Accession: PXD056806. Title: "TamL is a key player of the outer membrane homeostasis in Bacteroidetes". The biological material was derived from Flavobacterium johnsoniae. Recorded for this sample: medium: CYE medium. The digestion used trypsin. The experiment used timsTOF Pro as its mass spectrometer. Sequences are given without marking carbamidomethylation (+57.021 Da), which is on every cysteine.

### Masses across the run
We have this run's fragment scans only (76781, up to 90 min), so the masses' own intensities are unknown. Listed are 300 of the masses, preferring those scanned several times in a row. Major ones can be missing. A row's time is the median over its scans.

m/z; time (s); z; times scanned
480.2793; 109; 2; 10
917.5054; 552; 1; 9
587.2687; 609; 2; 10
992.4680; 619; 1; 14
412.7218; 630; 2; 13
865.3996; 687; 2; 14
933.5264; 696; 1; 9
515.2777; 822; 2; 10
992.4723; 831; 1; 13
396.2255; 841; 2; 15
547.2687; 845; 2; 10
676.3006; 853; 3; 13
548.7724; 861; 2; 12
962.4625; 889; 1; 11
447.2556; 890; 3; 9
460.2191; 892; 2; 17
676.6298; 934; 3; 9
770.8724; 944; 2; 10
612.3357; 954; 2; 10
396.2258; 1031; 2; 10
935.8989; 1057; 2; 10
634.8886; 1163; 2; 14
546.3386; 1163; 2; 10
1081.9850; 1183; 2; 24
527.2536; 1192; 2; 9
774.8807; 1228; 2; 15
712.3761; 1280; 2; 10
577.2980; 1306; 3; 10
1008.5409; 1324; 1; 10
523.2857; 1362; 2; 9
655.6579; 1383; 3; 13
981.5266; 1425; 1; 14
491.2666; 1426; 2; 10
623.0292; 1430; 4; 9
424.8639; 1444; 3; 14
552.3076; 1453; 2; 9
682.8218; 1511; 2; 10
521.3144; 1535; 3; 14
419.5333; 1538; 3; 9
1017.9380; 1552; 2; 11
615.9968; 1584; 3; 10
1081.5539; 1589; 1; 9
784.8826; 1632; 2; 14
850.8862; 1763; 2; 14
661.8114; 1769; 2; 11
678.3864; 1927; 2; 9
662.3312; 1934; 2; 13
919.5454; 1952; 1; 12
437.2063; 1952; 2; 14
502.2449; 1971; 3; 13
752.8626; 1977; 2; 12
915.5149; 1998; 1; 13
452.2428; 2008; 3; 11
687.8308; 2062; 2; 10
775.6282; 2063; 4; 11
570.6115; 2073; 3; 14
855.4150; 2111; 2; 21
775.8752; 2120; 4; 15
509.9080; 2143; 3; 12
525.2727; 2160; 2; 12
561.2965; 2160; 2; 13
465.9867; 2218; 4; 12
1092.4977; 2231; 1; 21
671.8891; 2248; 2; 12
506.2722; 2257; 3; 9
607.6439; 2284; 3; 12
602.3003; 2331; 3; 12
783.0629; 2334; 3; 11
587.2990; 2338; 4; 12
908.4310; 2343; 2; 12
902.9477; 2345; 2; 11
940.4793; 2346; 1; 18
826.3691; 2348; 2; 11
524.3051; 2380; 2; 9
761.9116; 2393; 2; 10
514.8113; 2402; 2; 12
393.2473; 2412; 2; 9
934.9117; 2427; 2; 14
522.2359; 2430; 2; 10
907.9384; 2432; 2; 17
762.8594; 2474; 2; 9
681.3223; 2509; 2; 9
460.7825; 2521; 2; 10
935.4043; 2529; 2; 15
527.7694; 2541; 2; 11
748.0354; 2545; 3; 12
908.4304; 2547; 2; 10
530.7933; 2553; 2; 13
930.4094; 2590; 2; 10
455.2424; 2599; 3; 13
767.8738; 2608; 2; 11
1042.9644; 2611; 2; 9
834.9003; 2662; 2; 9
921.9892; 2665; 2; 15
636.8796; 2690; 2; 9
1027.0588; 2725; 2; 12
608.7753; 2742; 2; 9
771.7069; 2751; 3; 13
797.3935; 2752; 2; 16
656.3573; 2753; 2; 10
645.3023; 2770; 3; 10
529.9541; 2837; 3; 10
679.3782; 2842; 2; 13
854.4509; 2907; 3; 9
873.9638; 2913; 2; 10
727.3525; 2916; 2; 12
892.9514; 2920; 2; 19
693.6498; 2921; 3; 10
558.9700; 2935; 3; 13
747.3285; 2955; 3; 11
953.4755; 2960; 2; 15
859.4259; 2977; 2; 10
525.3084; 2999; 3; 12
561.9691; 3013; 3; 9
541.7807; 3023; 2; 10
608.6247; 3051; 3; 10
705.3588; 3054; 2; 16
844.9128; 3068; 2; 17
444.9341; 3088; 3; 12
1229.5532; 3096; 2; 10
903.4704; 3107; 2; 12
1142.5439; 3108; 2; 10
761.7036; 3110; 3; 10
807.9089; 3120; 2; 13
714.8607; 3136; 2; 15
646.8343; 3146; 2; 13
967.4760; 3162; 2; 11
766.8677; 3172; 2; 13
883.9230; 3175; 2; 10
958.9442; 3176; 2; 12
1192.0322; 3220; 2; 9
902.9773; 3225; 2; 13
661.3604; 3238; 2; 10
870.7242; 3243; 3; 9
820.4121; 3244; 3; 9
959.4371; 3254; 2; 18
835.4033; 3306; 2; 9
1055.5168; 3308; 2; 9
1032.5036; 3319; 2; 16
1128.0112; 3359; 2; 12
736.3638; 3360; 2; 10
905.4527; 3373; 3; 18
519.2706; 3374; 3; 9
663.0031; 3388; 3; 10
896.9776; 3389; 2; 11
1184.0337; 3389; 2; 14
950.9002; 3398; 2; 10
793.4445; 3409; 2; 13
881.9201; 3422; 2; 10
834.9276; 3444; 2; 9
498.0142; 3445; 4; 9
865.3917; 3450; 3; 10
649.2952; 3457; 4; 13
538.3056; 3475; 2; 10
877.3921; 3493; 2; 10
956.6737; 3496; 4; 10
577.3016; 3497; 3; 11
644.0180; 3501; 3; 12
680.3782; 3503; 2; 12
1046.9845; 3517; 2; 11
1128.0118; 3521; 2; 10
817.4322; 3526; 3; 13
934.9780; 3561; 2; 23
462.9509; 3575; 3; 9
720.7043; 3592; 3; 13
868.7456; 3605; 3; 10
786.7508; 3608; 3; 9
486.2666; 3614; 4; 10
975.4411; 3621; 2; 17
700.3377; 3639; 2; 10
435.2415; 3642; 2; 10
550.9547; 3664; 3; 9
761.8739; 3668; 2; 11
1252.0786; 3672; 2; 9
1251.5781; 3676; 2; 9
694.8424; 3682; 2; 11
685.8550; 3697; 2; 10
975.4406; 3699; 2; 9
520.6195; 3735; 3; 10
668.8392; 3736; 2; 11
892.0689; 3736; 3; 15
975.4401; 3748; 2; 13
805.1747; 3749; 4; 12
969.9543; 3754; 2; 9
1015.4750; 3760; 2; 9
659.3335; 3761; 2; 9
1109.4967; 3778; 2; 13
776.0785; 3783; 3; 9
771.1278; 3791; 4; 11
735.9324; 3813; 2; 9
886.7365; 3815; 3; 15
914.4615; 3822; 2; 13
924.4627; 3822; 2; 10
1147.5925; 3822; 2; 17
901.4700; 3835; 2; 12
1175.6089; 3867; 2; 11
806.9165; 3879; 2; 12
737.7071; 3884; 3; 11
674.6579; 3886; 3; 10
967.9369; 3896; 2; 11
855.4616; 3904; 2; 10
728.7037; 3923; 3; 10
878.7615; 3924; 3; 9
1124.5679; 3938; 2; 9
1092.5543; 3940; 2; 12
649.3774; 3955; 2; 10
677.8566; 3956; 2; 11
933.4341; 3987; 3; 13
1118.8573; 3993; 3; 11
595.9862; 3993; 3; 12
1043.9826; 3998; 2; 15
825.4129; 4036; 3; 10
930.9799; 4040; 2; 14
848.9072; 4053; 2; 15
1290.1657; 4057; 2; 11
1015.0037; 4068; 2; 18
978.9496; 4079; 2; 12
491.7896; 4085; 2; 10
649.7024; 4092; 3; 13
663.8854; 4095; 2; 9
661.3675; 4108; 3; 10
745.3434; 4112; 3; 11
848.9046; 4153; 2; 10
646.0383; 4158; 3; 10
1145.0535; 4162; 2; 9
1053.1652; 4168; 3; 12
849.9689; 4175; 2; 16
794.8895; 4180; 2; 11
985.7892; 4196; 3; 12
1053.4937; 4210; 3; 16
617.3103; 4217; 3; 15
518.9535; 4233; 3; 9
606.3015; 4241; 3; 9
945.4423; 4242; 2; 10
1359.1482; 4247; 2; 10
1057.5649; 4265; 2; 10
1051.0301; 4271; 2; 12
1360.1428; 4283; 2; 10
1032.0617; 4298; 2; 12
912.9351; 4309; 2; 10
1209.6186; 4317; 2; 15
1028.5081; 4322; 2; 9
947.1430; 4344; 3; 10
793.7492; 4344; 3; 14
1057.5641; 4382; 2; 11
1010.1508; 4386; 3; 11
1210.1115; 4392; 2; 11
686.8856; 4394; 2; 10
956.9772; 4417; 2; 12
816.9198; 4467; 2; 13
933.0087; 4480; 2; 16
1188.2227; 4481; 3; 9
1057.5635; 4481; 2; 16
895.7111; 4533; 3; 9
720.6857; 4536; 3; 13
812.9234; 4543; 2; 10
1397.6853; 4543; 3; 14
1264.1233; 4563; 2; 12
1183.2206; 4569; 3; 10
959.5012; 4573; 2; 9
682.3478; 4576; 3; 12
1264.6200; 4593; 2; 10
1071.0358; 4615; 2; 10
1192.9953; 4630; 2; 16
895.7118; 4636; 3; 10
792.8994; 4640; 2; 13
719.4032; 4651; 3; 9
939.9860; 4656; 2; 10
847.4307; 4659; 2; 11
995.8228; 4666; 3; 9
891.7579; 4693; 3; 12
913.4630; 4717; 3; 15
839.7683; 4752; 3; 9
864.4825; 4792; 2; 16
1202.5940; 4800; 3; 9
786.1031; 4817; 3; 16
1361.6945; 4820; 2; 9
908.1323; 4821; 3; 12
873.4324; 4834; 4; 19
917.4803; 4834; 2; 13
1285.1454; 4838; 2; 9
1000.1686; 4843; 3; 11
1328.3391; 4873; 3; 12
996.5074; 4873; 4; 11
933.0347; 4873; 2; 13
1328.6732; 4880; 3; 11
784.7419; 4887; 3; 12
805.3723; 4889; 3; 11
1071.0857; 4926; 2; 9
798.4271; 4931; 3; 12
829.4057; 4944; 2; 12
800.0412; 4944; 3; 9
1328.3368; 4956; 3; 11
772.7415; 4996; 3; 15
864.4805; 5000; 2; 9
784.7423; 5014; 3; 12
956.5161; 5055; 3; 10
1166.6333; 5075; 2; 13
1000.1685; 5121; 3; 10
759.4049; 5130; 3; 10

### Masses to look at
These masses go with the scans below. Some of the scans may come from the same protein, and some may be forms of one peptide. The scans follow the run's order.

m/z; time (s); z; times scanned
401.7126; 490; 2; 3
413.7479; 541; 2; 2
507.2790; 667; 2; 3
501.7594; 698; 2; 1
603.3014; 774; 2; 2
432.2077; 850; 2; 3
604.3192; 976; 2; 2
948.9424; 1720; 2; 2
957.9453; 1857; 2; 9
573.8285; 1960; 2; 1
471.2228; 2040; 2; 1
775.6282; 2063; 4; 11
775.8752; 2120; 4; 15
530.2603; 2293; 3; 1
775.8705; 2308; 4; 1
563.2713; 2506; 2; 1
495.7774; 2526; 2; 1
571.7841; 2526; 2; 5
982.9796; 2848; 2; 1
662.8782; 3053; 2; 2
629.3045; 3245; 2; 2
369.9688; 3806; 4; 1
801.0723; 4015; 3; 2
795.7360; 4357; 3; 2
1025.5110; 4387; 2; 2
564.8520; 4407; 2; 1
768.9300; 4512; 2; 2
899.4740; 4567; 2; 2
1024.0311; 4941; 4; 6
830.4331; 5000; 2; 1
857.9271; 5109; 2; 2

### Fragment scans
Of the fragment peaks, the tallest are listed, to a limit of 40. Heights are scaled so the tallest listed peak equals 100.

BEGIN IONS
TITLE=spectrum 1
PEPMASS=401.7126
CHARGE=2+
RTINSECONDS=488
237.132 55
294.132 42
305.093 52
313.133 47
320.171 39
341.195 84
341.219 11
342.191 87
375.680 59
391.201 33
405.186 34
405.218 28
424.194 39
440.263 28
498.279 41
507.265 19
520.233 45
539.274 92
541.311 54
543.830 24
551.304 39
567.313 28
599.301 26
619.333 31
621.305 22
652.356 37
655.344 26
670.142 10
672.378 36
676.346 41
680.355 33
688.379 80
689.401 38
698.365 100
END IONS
Ranking:
1) NFTVHGK: very high
From: Outer membrane protein beta-barrel domain-containing protein (Fjoh_1311, A5FKD0)
Peaks accounted for: [(341.195, "y3"), (440.263, "y4"), (541.311, "y5"), (599.301, "b5"), (688.379, "y6")]

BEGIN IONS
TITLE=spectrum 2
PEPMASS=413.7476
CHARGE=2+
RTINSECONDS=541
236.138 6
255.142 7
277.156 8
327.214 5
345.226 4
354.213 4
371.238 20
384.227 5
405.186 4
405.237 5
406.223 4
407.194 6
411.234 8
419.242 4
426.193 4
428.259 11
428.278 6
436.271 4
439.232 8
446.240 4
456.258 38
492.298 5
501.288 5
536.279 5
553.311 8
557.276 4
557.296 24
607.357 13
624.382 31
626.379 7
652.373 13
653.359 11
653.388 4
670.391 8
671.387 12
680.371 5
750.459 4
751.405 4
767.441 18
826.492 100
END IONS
Ranking:
1) RIGEPVR: very high
From: Polyphosphate kinase (ppk, A0A1M5IBI1)
Peaks accounted for: [(277.156, "b5++"), (327.214, "b3"), (354.213, "y3-NH3"), (371.238, "y3"), (405.237, "parent-NH3++"), (428.259, "a4"), (439.232, "b4-NH3"), (456.258, "b4"), (536.279, "b5-NH3"), (553.311, "b5"), (557.296, "y5"), (624.382, "a6"), (652.373, "b6"), (653.359, "y6-NH3"), (670.391, "y6"), (826.492, "parent")]

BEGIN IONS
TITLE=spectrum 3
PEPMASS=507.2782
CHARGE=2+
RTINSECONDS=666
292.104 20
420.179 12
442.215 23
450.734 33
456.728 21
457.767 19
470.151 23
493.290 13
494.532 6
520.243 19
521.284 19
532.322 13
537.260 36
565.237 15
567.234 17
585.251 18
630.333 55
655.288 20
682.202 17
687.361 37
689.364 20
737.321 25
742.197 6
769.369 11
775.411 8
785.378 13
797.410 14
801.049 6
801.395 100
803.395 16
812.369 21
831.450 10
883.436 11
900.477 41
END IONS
Ranking:
1) IVNGHQFAK: very high
From: Uncharacterized protein (SAMN05444388_11087, A0A1M6TSQ5)
Peaks accounted for: [(450.734, "y8++"), (493.290, "a5"), (521.284, "b5"), (630.333, "y5"), (687.361, "y6"), (801.395, "y7"), (883.436, "y8-NH3"), (900.477, "y8")]

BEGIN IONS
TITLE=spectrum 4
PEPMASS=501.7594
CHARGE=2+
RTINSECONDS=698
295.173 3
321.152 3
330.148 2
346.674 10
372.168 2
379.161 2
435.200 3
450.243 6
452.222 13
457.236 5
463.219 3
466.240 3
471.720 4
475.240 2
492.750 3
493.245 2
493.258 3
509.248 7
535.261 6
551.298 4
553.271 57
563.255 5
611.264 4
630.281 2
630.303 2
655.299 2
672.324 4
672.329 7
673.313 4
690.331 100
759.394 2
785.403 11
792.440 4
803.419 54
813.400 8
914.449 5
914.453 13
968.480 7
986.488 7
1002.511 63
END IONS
Ranking:
1) AQIHTNYR: very high
From: Outer membrane protein beta-barrel domain-containing protein (Fjoh_1311, A5FKD0)
Peaks accounted for: [(295.173, "b3-H2O"), (321.152, "y2-NH3"), (379.161, "internal TNY"), (435.200, "y3-NH3"), (450.243, "b4"), (452.222, "y3"), (457.236, "y7-H2O++"), (466.240, "y7++"), (492.750, "parent-H2O++"), (493.245, "parent-NH3++"), (535.261, "y4-H2O"), (551.298, "b5"), (553.271, "y4"), (672.324, "y5-H2O"), (673.313, "y5-NH3"), (690.331, "y5"), (785.403, "y6-H2O"), (803.419, "y6"), (914.449, "y7-NH3"), (1002.511, "parent")]

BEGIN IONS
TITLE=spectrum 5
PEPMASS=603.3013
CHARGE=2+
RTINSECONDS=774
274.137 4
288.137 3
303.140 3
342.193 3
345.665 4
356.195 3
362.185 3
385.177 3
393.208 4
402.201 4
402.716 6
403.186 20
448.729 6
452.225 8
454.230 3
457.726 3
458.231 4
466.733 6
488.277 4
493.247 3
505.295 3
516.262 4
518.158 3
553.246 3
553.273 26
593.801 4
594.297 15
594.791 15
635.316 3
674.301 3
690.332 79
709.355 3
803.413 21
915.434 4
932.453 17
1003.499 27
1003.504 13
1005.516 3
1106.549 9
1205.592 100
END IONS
Compared with scan 4, this peptide measures about 203.08 Da heavier. Recurring here: that scan's y3, y4, y5 and y6.
Ranking:
1) TTAQ[Deamidated]IHTNYR: very high
From: Outer membrane protein beta-barrel domain-containing protein (Fjoh_1311, A5FKD0)
Peaks accounted for: [(274.137, "b3"), (345.665, "y5++"), (385.177, "b4-H2O"), (393.208, "y6-H2O++"), (403.186, "b4"), (452.225, "y3"), (457.726, "y7-H2O++"), (458.231, "y7-H2O++ isotope"), (466.733, "y7++"), (493.247, "y8-H2O++"), (516.262, "b5"), (553.273, "y4"), (594.297, "parent-H2O++"), (594.791, "parent-NH3++"), (635.316, "b6-H2O"), (690.332, "y5"), (803.413, "y6"), (915.434, "y7-NH3"), (932.453, "y7"), (1003.499, "y8"), (1205.592, "parent")]

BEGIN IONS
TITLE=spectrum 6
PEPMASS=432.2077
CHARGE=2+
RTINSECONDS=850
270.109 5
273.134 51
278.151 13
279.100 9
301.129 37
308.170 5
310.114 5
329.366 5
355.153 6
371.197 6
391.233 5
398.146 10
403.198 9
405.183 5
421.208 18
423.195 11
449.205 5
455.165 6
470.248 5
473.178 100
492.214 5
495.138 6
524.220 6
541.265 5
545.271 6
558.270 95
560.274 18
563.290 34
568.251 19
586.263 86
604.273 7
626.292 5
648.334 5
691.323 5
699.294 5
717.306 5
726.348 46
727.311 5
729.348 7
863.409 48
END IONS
Ranking:
1) HYDGLMK: very high
From: Protein translocase subunit SecY (secY, A0A1M7D911)
Peaks accounted for: [(273.134, "a2"), (278.151, "y2"), (301.129, "b2"), (391.233, "y3"), (398.146, "b3-H2O"), (423.195, "parent-H2O++"), (449.205, "internal YDGL"), (455.165, "b4-H2O"), (473.178, "b4"), (545.271, "y5-H2O"), (558.270, "a5"), (563.290, "y5"), (568.251, "b5-H2O"), (586.263, "b5"), (699.294, "b6-H2O"), (717.306, "b6"), (726.348, "y6"), (863.409, "parent")]

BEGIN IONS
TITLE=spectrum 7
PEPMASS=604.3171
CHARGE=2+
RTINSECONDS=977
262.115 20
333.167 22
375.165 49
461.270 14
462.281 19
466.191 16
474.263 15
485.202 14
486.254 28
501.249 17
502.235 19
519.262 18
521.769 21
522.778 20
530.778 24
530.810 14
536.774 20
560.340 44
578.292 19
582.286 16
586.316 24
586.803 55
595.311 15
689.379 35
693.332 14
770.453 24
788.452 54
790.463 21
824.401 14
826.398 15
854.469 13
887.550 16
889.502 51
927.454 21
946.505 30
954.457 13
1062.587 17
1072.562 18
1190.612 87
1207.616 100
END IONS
Ranking:
1) FNGTVEVKEGK: very high
From: Glyceraldehyde-3-phosphate dehydrogenase (SAMN05444388_10260, A0A1M6XR97)
Peaks accounted for: [(262.115, "b2"), (461.270, "y4"), (486.254, "internal EVKE"), (501.249, "b5-H2O"), (502.235, "b5-NH3"), (519.262, "b5"), (530.778, "y10++"), (560.340, "y5"), (595.311, "parent-H2O++"), (689.379, "y6"), (770.453, "y7-H2O"), (788.452, "y7"), (889.502, "y8"), (946.505, "y9")]

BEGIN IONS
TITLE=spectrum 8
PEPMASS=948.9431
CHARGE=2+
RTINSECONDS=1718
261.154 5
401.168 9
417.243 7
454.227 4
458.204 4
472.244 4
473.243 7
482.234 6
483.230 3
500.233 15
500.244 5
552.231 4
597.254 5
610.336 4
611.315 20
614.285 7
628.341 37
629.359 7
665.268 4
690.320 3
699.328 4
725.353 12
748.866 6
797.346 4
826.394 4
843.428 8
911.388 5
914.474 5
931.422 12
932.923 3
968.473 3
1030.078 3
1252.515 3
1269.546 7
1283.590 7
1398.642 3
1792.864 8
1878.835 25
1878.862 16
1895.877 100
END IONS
Ranking:
1) DGLDVNSNN[Ammonia-loss]AATNPNGVNK: very low
2) DGLDVNSNNAATN[Ammonia-loss]PNGVNK: very low
Too few site-determining ions to place the modification firmly.
From: Outer membrane protein beta-barrel domain-containing protein (Fjoh_1311, A5FKD0), if the peptide is right
Peaks accounted for (best match): [(261.154, "y2"), (401.168, "b4"), (417.243, "y4"), (472.244, "a5"), (482.234, "b5-H2O"), (500.233, "b5"), (597.254, "b6-NH3"), (611.315, "y6-NH3"), (614.285, "b6"), (628.341, "y6"), (690.320, "y14-H2O++"), (699.328, "y14++"), (725.353, "y7-NH3"), (748.866, "y15++"), (797.346, "b8-H2O"), (826.394, "y8-NH3"), (843.428, "y8"), (914.474, "y9"), (968.473, "y10-NH3"), (1252.515, "b13-NH3"), (1269.546, "b13"), (1283.590, "y13")]

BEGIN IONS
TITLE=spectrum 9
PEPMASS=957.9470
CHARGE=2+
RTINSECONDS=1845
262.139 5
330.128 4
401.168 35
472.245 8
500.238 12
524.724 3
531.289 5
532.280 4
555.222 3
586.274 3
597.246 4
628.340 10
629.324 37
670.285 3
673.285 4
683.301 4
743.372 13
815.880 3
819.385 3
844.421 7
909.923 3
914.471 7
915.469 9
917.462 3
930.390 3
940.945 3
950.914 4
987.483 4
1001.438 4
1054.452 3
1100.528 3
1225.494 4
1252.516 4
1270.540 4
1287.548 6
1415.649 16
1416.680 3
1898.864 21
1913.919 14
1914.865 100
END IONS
Ranking:
1) DGLDVNSNNAATNPNGVN[Deamidated]K: very low
2) DGLDVNSNNAATN[Deamidated]PNGVNK: very low
3) DGLDVNSNNAATNPN[Deamidated]GVNK: very low
4) DGLDVNSNN[Deamidated]AATNPNGVNK: very low
Too few site-determining ions to place the modification firmly.
From: Outer membrane protein beta-barrel domain-containing protein (Fjoh_1311, A5FKD0)
Peaks accounted for (best match): [(262.139, "y2"), (401.168, "b4"), (472.245, "a5"), (500.238, "b5"), (532.280, "y5"), (597.246, "b6-NH3"), (629.324, "y6"), (683.301, "b7-H2O"), (743.372, "y7"), (844.421, "y8"), (915.469, "y9"), (1054.452, "b11-NH3"), (1100.528, "y11"), (1415.649, "y14")]

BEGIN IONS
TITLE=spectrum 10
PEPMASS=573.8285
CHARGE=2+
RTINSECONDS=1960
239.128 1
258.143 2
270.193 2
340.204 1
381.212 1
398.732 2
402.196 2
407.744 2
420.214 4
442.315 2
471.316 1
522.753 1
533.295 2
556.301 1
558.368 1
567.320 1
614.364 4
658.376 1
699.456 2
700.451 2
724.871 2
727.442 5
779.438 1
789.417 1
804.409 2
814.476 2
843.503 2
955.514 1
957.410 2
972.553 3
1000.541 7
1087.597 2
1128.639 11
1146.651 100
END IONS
Ranking:
1) RLSLSGISGEK: very high
From: Polyphosphate kinase (ppk, A0A1M5IBI1)
Peaks accounted for: [(258.143, "y2-H2O"), (270.193, "b2"), (340.204, "b3-NH3"), (398.732, "b8-H2O++"), (402.196, "y4-H2O"), (407.744, "b8++"), (420.214, "y4"), (533.295, "y5"), (614.364, "b6"), (699.456, "a7"), (727.442, "b7"), (814.476, "b8"), (972.553, "y10-H2O"), (1000.541, "b10"), (1146.651, "parent")]

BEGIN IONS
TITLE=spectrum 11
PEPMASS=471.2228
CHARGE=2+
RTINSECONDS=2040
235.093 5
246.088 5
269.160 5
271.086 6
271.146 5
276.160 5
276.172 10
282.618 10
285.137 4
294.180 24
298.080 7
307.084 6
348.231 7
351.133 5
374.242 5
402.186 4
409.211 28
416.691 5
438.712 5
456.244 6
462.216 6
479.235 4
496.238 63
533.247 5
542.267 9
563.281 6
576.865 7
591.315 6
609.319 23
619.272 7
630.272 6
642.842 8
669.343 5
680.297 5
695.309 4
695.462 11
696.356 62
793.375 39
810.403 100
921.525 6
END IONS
Ranking:
1) MNSLSDFK: very high
From: Polyphosphate kinase (ppk, A0A1M5IBI1)
Peaks accounted for: [(246.088, "b2"), (276.172, "y2-H2O"), (294.180, "y2"), (409.211, "y3"), (462.216, "parent-H2O++"), (496.238, "y4"), (533.247, "b5"), (591.315, "y5-H2O"), (609.319, "y5"), (696.356, "y6"), (793.375, "y7-NH3"), (810.403, "y7")]

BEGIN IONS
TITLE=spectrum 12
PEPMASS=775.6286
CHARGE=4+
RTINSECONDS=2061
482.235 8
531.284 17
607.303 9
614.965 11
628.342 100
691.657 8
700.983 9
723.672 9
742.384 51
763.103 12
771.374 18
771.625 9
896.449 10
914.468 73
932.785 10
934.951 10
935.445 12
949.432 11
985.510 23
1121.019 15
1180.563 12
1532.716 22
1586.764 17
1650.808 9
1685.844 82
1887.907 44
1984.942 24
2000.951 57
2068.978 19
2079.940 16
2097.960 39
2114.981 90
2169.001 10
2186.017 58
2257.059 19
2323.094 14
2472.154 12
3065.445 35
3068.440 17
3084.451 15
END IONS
Ranking:
1) TTAQIHTNYRDGLDVNSNNAATNPNGVNK: high
From: Outer membrane protein beta-barrel domain-containing protein (Fjoh_1311, A5FKD0)
Peaks accounted for: [(482.235, "internal PNGVN"), (531.284, "y5"), (607.303, "y12++"), (628.342, "y6"), (742.384, "y7"), (771.374, "parent-NH3++++"), (771.625, "parent-NH3++++ isotope"), (896.449, "y9-H2O"), (914.468, "y9"), (934.951, "b17-H2O++"), (935.445, "b17-NH3++"), (985.510, "y10"), (1586.764, "b14"), (1685.844, "b15"), (2000.951, "b18"), (2097.960, "b19-NH3"), (2114.981, "b19"), (2169.001, "b20-NH3"), (2186.017, "b20"), (2257.059, "b21"), (2472.154, "b23")]

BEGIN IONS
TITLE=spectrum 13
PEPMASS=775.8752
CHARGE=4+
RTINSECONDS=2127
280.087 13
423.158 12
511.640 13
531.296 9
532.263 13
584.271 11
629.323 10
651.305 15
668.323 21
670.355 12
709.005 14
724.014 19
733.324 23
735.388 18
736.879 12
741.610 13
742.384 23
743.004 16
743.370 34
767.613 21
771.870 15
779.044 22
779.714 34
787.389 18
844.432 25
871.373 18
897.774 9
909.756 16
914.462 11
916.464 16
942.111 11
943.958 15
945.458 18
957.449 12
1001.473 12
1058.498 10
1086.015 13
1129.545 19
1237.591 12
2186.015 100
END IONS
Relative to scan 12, the neutral mass is about 0.99 Da heavier. Shared peaks include scan 12's y5, y7 and y9.
Ranking:
1) TTAQIHTNYRDGLDVNSN[Deamidated]NAATNPNGVNK: low
2) TTAQIHTNYRDGLDVN[Deamidated]SNNAATNPNGVNK: very low
3) TTAQIHTN[Deamidated]YRDGLDVNSNNAATNPNGVNK: very low
4) TTAQIHTNYRDGLDVNSNN[Deamidated]AATNPNGVNK: very low
Too few site-determining ions to place the modification firmly.
From: Outer membrane protein beta-barrel domain-containing protein (Fjoh_1311, A5FKD0), if the peptide is right
Peaks accounted for (best match): [(531.296, "y5"), (651.305, "b11++"), (735.388, "b7-H2O"), (742.384, "y7"), (914.462, "y9"), (943.958, "b17++"), (1001.473, "b18++"), (1058.498, "b19++"), (1129.545, "b21++")]

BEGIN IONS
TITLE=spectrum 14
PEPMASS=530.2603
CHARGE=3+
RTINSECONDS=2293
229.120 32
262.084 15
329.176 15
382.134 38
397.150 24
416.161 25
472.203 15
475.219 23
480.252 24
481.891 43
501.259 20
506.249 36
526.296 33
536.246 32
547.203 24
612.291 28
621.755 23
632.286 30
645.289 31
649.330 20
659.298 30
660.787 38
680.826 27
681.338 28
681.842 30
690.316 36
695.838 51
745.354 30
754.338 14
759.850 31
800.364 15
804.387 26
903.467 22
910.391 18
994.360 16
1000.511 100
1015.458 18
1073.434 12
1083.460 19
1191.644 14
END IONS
Ranking:
1) VEVTCPVYDHEIK: very high
From: Polyphosphate kinase (ppk, A0A1M5IBI1)
Peaks accounted for: [(229.120, "b2"), (382.134, "internal DHE"), (475.219, "internal PVYD"), (526.296, "y4"), (680.826, "y11++"), (745.354, "y12++"), (804.387, "y6"), (903.467, "y7"), (1000.511, "y8")]

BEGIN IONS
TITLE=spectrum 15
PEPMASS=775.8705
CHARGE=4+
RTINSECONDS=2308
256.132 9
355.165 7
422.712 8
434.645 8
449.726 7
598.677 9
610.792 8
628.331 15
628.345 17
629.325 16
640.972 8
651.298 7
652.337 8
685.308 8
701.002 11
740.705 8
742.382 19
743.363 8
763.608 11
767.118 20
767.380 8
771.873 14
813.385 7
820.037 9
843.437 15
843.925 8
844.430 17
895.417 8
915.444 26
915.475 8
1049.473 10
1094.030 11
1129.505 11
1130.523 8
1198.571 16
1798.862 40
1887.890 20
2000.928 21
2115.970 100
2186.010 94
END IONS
Ranking:
1) TTAQIHTNYRDGLDVNSNNAATNPN[Deamidated]GVNK: very low
2) TTAQIHTNYRDGLDVNSNNAATNPNGVN[Deamidated]K: very low
Too few site-determining ions to place the modification firmly.
From: Outer membrane protein beta-barrel domain-containing protein (Fjoh_1311, A5FKD0), if the peptide is right
Peaks accounted for (best match): [(256.132, "b3-H2O"), (422.712, "y8++"), (449.726, "y9-NH3++"), (629.325, "y6"), (651.298, "y13++"), (652.337, "b6"), (743.363, "y7"), (844.430, "y8"), (895.417, "b25+++"), (915.444, "y9"), (1049.473, "b19-NH3++"), (2000.928, "b18"), (2186.010, "b20")]

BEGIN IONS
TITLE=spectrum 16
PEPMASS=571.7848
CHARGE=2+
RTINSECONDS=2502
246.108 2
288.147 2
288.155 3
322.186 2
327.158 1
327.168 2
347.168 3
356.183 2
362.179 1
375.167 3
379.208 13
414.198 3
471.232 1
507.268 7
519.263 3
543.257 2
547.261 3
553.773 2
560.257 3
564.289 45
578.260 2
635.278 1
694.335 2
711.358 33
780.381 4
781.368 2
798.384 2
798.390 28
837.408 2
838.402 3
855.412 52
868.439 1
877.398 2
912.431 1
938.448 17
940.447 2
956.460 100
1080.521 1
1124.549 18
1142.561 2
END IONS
Ranking:
1) SVTGSFGQGFR: very high
From: Outer membrane protein beta-barrel domain-containing protein (Fjoh_1311, A5FKD0)
Peaks accounted for: [(246.108, "internal TGS"), (288.155, "b3"), (322.186, "y2"), (327.168, "b4-H2O"), (356.183, "y6++"), (362.179, "y3-NH3"), (379.208, "y3"), (414.198, "b5-H2O"), (507.268, "y4"), (519.263, "y10-H2O++"), (547.261, "y5-NH3"), (564.289, "y5"), (694.335, "y6-NH3"), (711.358, "y6"), (780.381, "y7-H2O"), (781.368, "y7-NH3"), (798.390, "y7"), (837.408, "y8-H2O"), (855.412, "y8"), (938.448, "y9-H2O"), (956.460, "y9"), (1142.561, "parent")]

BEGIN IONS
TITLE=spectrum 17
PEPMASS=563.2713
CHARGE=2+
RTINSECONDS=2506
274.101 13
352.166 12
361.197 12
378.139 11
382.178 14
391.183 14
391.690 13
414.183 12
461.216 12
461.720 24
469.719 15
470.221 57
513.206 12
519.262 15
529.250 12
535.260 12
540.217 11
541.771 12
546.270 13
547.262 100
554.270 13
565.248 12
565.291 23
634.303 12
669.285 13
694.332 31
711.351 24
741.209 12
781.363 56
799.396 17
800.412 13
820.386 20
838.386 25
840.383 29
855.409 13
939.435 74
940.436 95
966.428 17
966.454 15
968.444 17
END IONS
Ranking: no confident match

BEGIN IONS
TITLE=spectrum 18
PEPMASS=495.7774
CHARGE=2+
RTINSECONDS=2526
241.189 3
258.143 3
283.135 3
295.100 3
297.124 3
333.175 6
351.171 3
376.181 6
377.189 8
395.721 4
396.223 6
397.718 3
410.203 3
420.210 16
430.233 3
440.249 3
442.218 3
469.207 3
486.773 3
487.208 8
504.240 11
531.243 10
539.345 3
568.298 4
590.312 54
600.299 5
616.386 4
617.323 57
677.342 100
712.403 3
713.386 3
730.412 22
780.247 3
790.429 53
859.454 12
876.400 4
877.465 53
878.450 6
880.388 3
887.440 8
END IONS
Ranking:
1) LSLSGISGEK: very high
From: Polyphosphate kinase (ppk, A0A1M5IBI1)
Peaks accounted for: [(258.143, "y2-H2O"), (333.175, "y3"), (395.721, "y8++"), (420.210, "y4"), (430.233, "y9-H2O++"), (440.249, "b5-H2O"), (486.773, "parent-H2O++"), (590.312, "y6"), (677.342, "y7"), (790.429, "y8"), (859.454, "y9-H2O"), (877.465, "y9")]
Probable co-eluting peptide: DFILQNDK, 2+, precursor 496.76. Ions: y3 376.181, y4 504.240, y5 617.323, y6 730.412

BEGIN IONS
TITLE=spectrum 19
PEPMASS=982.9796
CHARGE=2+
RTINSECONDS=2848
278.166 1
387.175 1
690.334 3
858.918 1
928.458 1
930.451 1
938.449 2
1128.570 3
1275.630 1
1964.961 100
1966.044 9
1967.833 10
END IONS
Ranking:
1) TKETTEFTVN[Ammonia-loss]GQDALATR: very low
2) TKETTEFTVNGQ[Ammonia-loss]DALATR: very low
Too few site-determining ions to place the modification firmly.
From: Outer membrane protein beta-barrel domain-containing protein (Fjoh_1311, A5FKD0), if the peptide is right
Peaks accounted for (best match): [(690.334, "b6"), (928.458, "y9"), (938.449, "b8"), (1128.570, "y11"), (1275.630, "y12"), (1964.961, "parent")]

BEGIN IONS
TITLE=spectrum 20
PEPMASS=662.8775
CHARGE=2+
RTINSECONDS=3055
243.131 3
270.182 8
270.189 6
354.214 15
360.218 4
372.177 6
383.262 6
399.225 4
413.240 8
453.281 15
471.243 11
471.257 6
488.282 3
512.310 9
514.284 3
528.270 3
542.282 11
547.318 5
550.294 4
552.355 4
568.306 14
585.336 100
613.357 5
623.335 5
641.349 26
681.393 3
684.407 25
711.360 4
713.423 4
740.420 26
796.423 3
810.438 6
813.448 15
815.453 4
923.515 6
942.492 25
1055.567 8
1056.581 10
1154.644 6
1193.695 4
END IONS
Ranking:
1) VAVLEEVPQKVN: very high
From: Polyphosphate kinase (ppk, A0A1M5IBI1)
Peaks accounted for: [(270.182, "b3"), (354.214, "internal PQK"), (372.177, "internal LEE"), (383.262, "b4"), (413.240, "internal AVLE"), (453.281, "internal VPQK"), (471.243, "internal VLEE"), (471.257, "y4-NH3"), (488.282, "y4"), (512.310, "b5"), (547.318, "b10++"), (568.306, "y5-NH3"), (585.336, "y5"), (613.357, "a6"), (623.335, "b6-H2O"), (641.349, "b6"), (684.407, "y6"), (740.420, "b7"), (796.423, "y7-NH3"), (813.448, "y7"), (942.492, "y8"), (1055.567, "y9"), (1154.644, "y10")]

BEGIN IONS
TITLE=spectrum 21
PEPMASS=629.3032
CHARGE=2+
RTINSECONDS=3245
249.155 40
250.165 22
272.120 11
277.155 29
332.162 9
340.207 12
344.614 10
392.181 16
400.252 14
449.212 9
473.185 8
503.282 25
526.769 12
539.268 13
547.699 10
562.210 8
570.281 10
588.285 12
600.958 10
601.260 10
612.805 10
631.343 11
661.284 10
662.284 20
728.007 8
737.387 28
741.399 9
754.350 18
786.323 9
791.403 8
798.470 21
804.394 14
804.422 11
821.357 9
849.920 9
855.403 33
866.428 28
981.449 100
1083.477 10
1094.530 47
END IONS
Ranking:
1) YLDESFNLEK: very high
From: Spermine/spermidine N-acetyltransferase (Fjoh_3300, A5FEQ7)
Peaks accounted for: [(249.155, "a2"), (277.155, "b2"), (392.181, "b3"), (503.282, "y4"), (539.268, "y9-NH3++"), (737.387, "y6"), (866.428, "y7"), (981.449, "y8"), (1094.530, "y9")]

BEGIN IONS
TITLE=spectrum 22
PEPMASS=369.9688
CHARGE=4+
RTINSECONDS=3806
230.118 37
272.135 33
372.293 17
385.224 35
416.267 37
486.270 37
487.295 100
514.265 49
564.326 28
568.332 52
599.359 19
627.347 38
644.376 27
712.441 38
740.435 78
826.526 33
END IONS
Ranking:
1) LIDREILHALAGR: high
From: Polyphosphate kinase (ppk, A0A1M5IBI1)
Peaks accounted for: [(272.135, "internal DR"), (416.267, "y4"), (487.295, "y5"), (514.265, "internal IDRE"), (568.332, "y10++"), (627.347, "b5"), (740.435, "b6")]

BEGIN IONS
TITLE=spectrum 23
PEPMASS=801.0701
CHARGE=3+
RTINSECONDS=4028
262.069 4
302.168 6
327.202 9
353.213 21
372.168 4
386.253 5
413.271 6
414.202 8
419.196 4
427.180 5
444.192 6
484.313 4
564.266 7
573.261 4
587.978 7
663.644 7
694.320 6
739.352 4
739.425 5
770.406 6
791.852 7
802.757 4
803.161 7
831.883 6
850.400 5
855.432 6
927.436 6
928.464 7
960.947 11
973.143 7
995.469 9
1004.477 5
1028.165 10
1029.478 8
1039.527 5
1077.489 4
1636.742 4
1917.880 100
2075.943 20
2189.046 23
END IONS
Ranking:
1) VIISAPSADAPMFVM[Oxidation]GVNHETAK: low
2) VIISAPSADAPM[Oxidation]FVMGVNHETAK: low
Too few site-determining ions to place the modification firmly.
From: Glyceraldehyde-3-phosphate dehydrogenase (SAMN05444388_10260, A0A1M6XR97)
Peaks accounted for (best match): [(302.168, "y3-NH3"), (413.271, "b4"), (484.313, "b5"), (739.425, "b8"), (831.883, "y15++"), (855.432, "y8"), (1029.478, "y20-H2O++"), (1917.880, "y18"), (2075.943, "y20"), (2189.046, "y21")]

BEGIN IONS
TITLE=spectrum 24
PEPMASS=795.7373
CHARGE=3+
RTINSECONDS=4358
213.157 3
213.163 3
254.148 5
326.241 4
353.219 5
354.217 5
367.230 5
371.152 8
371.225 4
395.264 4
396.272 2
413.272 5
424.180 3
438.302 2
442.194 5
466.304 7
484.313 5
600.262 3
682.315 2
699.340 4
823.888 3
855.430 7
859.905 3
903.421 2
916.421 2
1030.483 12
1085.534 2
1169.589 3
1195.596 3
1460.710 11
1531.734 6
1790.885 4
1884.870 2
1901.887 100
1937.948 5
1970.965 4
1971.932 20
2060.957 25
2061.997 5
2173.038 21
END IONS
Ranking:
1) VIISAPSADAPMFVMGVNHETAK: very high
From: Glyceraldehyde-3-phosphate dehydrogenase (SAMN05444388_10260, A0A1M6XR97)
Peaks accounted for: [(213.157, "b2"), (326.241, "b3"), (371.152, "internal PSAD"), (395.264, "b4-H2O"), (413.272, "b4"), (442.194, "internal PSADA"), (466.304, "b5-H2O"), (484.313, "b5"), (682.315, "y6-NH3"), (699.340, "y6"), (823.888, "y15++"), (855.430, "y8"), (1030.483, "y20++"), (1085.534, "y10"), (1460.710, "y13"), (1531.734, "y14"), (1884.870, "y18-NH3"), (1901.887, "y18"), (1937.948, "b19"), (2173.038, "y21")]

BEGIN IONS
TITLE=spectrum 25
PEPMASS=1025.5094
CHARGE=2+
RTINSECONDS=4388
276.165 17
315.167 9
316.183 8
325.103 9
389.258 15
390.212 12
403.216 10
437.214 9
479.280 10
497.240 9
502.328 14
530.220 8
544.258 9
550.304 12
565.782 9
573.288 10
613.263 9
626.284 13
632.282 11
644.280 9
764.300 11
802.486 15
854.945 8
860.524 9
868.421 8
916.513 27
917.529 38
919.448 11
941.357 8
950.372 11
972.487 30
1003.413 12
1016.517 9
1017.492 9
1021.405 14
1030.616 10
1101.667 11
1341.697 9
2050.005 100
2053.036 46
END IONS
Ranking:
1) TLTSDMDADAIGGSVNLITR: very high
From: TonB-dependent receptor (SAMN05444388_101576, A0A1M5GUY3)
Peaks accounted for: [(276.165, "y2"), (316.183, "b3"), (403.216, "b4"), (502.328, "y4"), (764.300, "b7"), (802.486, "y7"), (916.513, "y9"), (950.372, "b9"), (1003.413, "b10-H2O"), (1021.405, "b10"), (2050.005, "parent")]

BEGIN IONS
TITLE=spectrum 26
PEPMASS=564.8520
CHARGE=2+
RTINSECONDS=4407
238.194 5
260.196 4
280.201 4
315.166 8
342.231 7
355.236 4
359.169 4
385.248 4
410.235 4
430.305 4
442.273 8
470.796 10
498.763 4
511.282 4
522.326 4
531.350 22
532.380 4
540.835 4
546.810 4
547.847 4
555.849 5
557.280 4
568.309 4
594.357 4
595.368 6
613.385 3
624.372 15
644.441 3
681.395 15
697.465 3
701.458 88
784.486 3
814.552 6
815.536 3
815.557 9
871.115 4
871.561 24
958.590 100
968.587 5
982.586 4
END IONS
Ranking:
1) GISGLGLTLGIK: low
2) GISGLGLTLGLK: low
I/L variants: identical fragment masses.
From: Outer membrane protein beta-barrel domain-containing protein (Fjoh_1311, A5FKD0)
Peaks accounted for (best match): [(260.196, "y2"), (315.166, "b4"), (342.231, "y7-H2O++"), (410.235, "b5-H2O"), (430.305, "y4"), (470.796, "y10-H2O++"), (531.350, "y5"), (555.849, "parent-H2O++"), (644.441, "y6"), (681.395, "b8-H2O"), (701.458, "y7"), (814.552, "y8"), (871.561, "y9"), (958.590, "y10"), (982.586, "b11")]

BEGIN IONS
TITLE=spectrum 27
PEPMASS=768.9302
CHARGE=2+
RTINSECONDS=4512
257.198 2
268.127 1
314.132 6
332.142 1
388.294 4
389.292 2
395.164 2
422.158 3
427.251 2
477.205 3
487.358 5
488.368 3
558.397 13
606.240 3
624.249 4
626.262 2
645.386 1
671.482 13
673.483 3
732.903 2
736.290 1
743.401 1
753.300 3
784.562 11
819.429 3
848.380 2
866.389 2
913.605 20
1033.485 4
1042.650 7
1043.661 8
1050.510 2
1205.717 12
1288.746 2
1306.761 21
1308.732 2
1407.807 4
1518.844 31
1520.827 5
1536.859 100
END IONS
Ranking:
1) ETTYEEILAVLKK: very high
From: Glyceraldehyde-3-phosphate dehydrogenase (SAMN05444388_10260, A0A1M6XR97)
Peaks accounted for: [(257.198, "y2-H2O"), (314.132, "b3-H2O"), (332.142, "b3"), (388.294, "y3"), (422.158, "internal YEE"), (477.205, "b4-H2O"), (487.358, "y4"), (558.397, "y5"), (606.240, "b5-H2O"), (624.249, "b5"), (671.482, "y6"), (753.300, "b6"), (784.562, "y7"), (848.380, "b7-H2O"), (866.389, "b7"), (913.605, "y8"), (1042.650, "y9"), (1043.661, "y9 isotope"), (1050.510, "b9"), (1205.717, "y10"), (1288.746, "y11-H2O"), (1306.761, "y11"), (1407.807, "y12"), (1536.859, "parent")]

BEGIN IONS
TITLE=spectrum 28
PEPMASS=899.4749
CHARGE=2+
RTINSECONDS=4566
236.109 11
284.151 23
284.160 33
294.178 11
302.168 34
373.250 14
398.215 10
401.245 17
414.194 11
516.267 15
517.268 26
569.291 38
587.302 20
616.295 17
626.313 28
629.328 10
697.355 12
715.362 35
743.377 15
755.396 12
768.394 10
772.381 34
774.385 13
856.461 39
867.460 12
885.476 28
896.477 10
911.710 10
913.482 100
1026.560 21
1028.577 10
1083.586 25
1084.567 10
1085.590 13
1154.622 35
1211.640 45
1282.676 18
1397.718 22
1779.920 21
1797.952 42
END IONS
Ranking:
1) TSIVDAGAGIGLNSTFFK: very high
From: Glyceraldehyde-3-phosphate dehydrogenase (SAMN05444388_10260, A0A1M6XR97)
Peaks accounted for: [(284.160, "b3-H2O"), (294.178, "y2"), (302.168, "b3"), (401.245, "b4"), (516.267, "b5"), (569.291, "b6-H2O"), (587.302, "b6"), (626.313, "b7-H2O"), (629.328, "y5"), (697.355, "b8-H2O"), (715.362, "b8"), (743.377, "y6"), (772.381, "b9"), (856.461, "y7"), (867.460, "b10-H2O"), (885.476, "b10"), (913.482, "y8"), (1026.560, "y9"), (1083.586, "y10"), (1154.622, "y11"), (1211.640, "y12"), (1282.676, "y13"), (1397.718, "y14"), (1797.952, "parent")]

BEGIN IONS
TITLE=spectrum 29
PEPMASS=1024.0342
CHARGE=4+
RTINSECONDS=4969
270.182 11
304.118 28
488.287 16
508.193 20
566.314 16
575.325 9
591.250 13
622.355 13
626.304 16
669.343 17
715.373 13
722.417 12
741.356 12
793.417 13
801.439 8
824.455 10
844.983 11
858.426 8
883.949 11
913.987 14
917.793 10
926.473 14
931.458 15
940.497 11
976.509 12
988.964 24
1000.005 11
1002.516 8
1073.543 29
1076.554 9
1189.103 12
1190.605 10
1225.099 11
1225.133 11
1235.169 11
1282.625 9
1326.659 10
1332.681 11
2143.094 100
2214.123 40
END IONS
Ranking:
1) VGVLVPIHGDLEITSDAYAPIAFSPTGTPTAFGNVHSVDK: low
From: Outer membrane protein beta-barrel domain-containing protein (Fjoh_1311, A5FKD0), if the peptide is right
Peaks accounted for: [(270.182, "internal GVL"), (722.417, "b14++"), (917.793, "y27+++"), (931.458, "y18++"), (940.497, "b18++"), (1002.516, "y9"), (1073.543, "y10"), (1189.103, "y23++"), (2143.094, "y21"), (2214.123, "y22")]

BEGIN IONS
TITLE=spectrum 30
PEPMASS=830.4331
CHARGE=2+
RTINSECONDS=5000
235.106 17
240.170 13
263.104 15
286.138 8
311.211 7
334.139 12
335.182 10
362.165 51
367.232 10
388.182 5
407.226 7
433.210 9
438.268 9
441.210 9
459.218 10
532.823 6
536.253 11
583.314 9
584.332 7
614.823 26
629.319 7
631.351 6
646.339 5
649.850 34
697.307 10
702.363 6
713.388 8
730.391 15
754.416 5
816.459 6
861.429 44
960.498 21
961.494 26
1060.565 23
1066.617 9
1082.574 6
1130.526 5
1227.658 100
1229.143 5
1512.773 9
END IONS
Ranking:
1) FDVAPAVVMFLGEHK: very high
From: Outer membrane protein beta-barrel domain-containing protein (Fjoh_1311, A5FKD0)
Peaks accounted for: [(235.106, "a2"), (263.104, "b2"), (286.138, "internal DVA"), (362.165, "b3"), (367.232, "internal PAVV"), (433.210, "b4"), (583.314, "y5"), (649.850, "y12++"), (730.391, "y6"), (861.429, "y7"), (960.498, "y8"), (961.494, "y8 isotope"), (1227.658, "y11"), (1512.773, "y14")]

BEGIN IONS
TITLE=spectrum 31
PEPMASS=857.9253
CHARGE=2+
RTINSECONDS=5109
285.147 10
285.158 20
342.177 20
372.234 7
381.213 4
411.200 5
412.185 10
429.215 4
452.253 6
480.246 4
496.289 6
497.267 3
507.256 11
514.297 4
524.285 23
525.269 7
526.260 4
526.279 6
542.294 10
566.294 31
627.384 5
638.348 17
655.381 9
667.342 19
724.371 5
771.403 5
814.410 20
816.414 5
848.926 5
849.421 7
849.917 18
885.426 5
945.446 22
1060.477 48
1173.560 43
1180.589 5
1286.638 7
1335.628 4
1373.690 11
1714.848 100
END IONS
Ranking:
1) NGLGSILDMFTGGAFSK: very high
From: Protein translocase subunit SecY (secY, A0A1M7D911)
Peaks accounted for: [(285.158, "b3"), (342.177, "b4"), (381.213, "y3"), (411.200, "b5-H2O"), (412.185, "b5-NH3"), (429.215, "b5"), (452.253, "y4"), (514.297, "a6"), (524.285, "b6-H2O"), (525.269, "b6-NH3"), (542.294, "b6"), (566.294, "y6"), (627.384, "a7"), (638.348, "b7-NH3"), (655.381, "b7"), (667.342, "y7"), (814.410, "y8"), (848.926, "parent-H2O++"), (849.421, "parent-NH3++"), (945.446, "y9"), (1060.477, "y10"), (1173.560, "y11"), (1286.638, "y12"), (1373.690, "y13"), (1714.848, "parent")]

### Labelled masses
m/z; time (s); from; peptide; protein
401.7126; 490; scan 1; NFTVHGK; Outer membrane protein beta-barrel domain-containing protein (A5FKD0)
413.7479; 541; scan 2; RIGEPVR; ppk
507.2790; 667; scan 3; IVNGHQFAK; Uncharacterized protein (A0A1M6TSQ5)
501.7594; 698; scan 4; AQIHTNYR; Outer membrane protein beta-barrel domain-containing protein (A5FKD0)
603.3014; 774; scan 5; TTAQ[Deamidated]IHTNYR; Outer membrane protein beta-barrel domain-containing protein (A5FKD0)
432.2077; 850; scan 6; HYDGLMK; secY
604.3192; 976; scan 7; FNGTVEVKEGK; Glyceraldehyde-3-phosphate dehydrogenase (A0A1M6XR97)
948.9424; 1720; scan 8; DGLDVNSNN[Ammonia-loss]AATNPNGVNK (only a guess); Outer membrane protein beta-barrel domain-containing protein (A5FKD0), if the peptide is right
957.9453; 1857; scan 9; DGLDVNSNNAATNPNGVN[Deamidated]K (site uncertain); Outer membrane protein beta-barrel domain-containing protein (A5FKD0)
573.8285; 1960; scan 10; RLSLSGISGEK; ppk
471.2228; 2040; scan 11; MNSLSDFK; ppk
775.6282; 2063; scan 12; TTAQIHTNYRDGLDVNSNNAATNPNGVNK; Outer membrane protein beta-barrel domain-containing protein (A5FKD0)
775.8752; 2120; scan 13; TTAQIHTNYRDGLDVNSN[Deamidated]NAATNPNGVNK (uncertain); Outer membrane protein beta-barrel domain-containing protein (A5FKD0), if the peptide is right
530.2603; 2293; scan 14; VEVTCPVYDHEIK; ppk
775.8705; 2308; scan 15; TTAQIHTNYRDGLDVNSNNAATNPN[Deamidated]GVNK (only a guess); Outer membrane protein beta-barrel domain-containing protein (A5FKD0), if the peptide is right
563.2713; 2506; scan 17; unlabelled; -
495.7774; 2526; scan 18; LSLSGISGEK; ppk
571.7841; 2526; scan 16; SVTGSFGQGFR; Outer membrane protein beta-barrel domain-containing protein (A5FKD0)
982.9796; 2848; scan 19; TKETTEFTVN[Ammonia-loss]GQDALATR (only a guess); Outer membrane protein beta-barrel domain-containing protein (A5FKD0), if the peptide is right
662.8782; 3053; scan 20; VAVLEEVPQKVN; ppk
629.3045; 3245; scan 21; YLDESFNLEK; Spermine/spermidine N-acetyltransferase (A5FEQ7)
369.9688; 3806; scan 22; LIDREILHALAGR; ppk
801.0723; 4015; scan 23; VIISAPSADAPMFVM[Oxidation]GVNHETAK (site uncertain); Glyceraldehyde-3-phosphate dehydrogenase (A0A1M6XR97)
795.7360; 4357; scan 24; VIISAPSADAPMFVMGVNHETAK; Glyceraldehyde-3-phosphate dehydrogenase (A0A1M6XR97)
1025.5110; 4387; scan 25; TLTSDMDADAIGGSVNLITR; TonB-dependent receptor (A0A1M5GUY3)
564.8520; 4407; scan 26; GISGLGLTLGIK (I or L uncertain); Outer membrane protein beta-barrel domain-containing protein (A5FKD0)
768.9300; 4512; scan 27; ETTYEEILAVLKK; Glyceraldehyde-3-phosphate dehydrogenase (A0A1M6XR97)
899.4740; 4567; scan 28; TSIVDAGAGIGLNSTFFK; Glyceraldehyde-3-phosphate dehydrogenase (A0A1M6XR97)
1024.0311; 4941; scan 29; VGVLVPIHGDLEITSDAYAPIAFSPTGTPTAFGNVHSVDK (uncertain); Outer membrane protein beta-barrel domain-containing protein (A5FKD0), if the peptide is right
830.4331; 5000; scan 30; FDVAPAVVMFLGEHK; Outer membrane protein beta-barrel domain-containing protein (A5FKD0)
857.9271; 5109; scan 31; NGLGSILDMFTGGAFSK; secY

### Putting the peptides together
- Scans 1, 4, 5, 9, 12, 16, 26 and 30: 8 peptides of Outer membrane protein beta-barrel domain-containing protein (Fjoh_1311, A5FKD0). These scans cover residues 70-80, 135-149, 229-235, 254-282 and 294-305 of its 308 residues. Scans 8, 13, 15, 19 and 29 may belong here too.
- Scans 2, 10, 11, 14, 18, 20 and 22: 7 peptides of Polyphosphate kinase (ppk, A0A1M5IBI1). These scans cover residues 58-68, 253-259, 513-525, 533-540, 618-630 and 681-692 of its 692 residues.
- Scans 6 and 31: 2 peptides of Protein translocase subunit SecY (secY, A0A1M7D911). These scans cover residues 56-72 and 433-439 of its 448 residues.
- Scans 7, 23, 24, 27 and 28: 4 peptides of Glyceraldehyde-3-phosphate dehydrogenase (SAMN05444388_10260, A0A1M6XR97). These scans cover residues 55-65, 118-140, 251-263 and 291-308 of its 334 residues.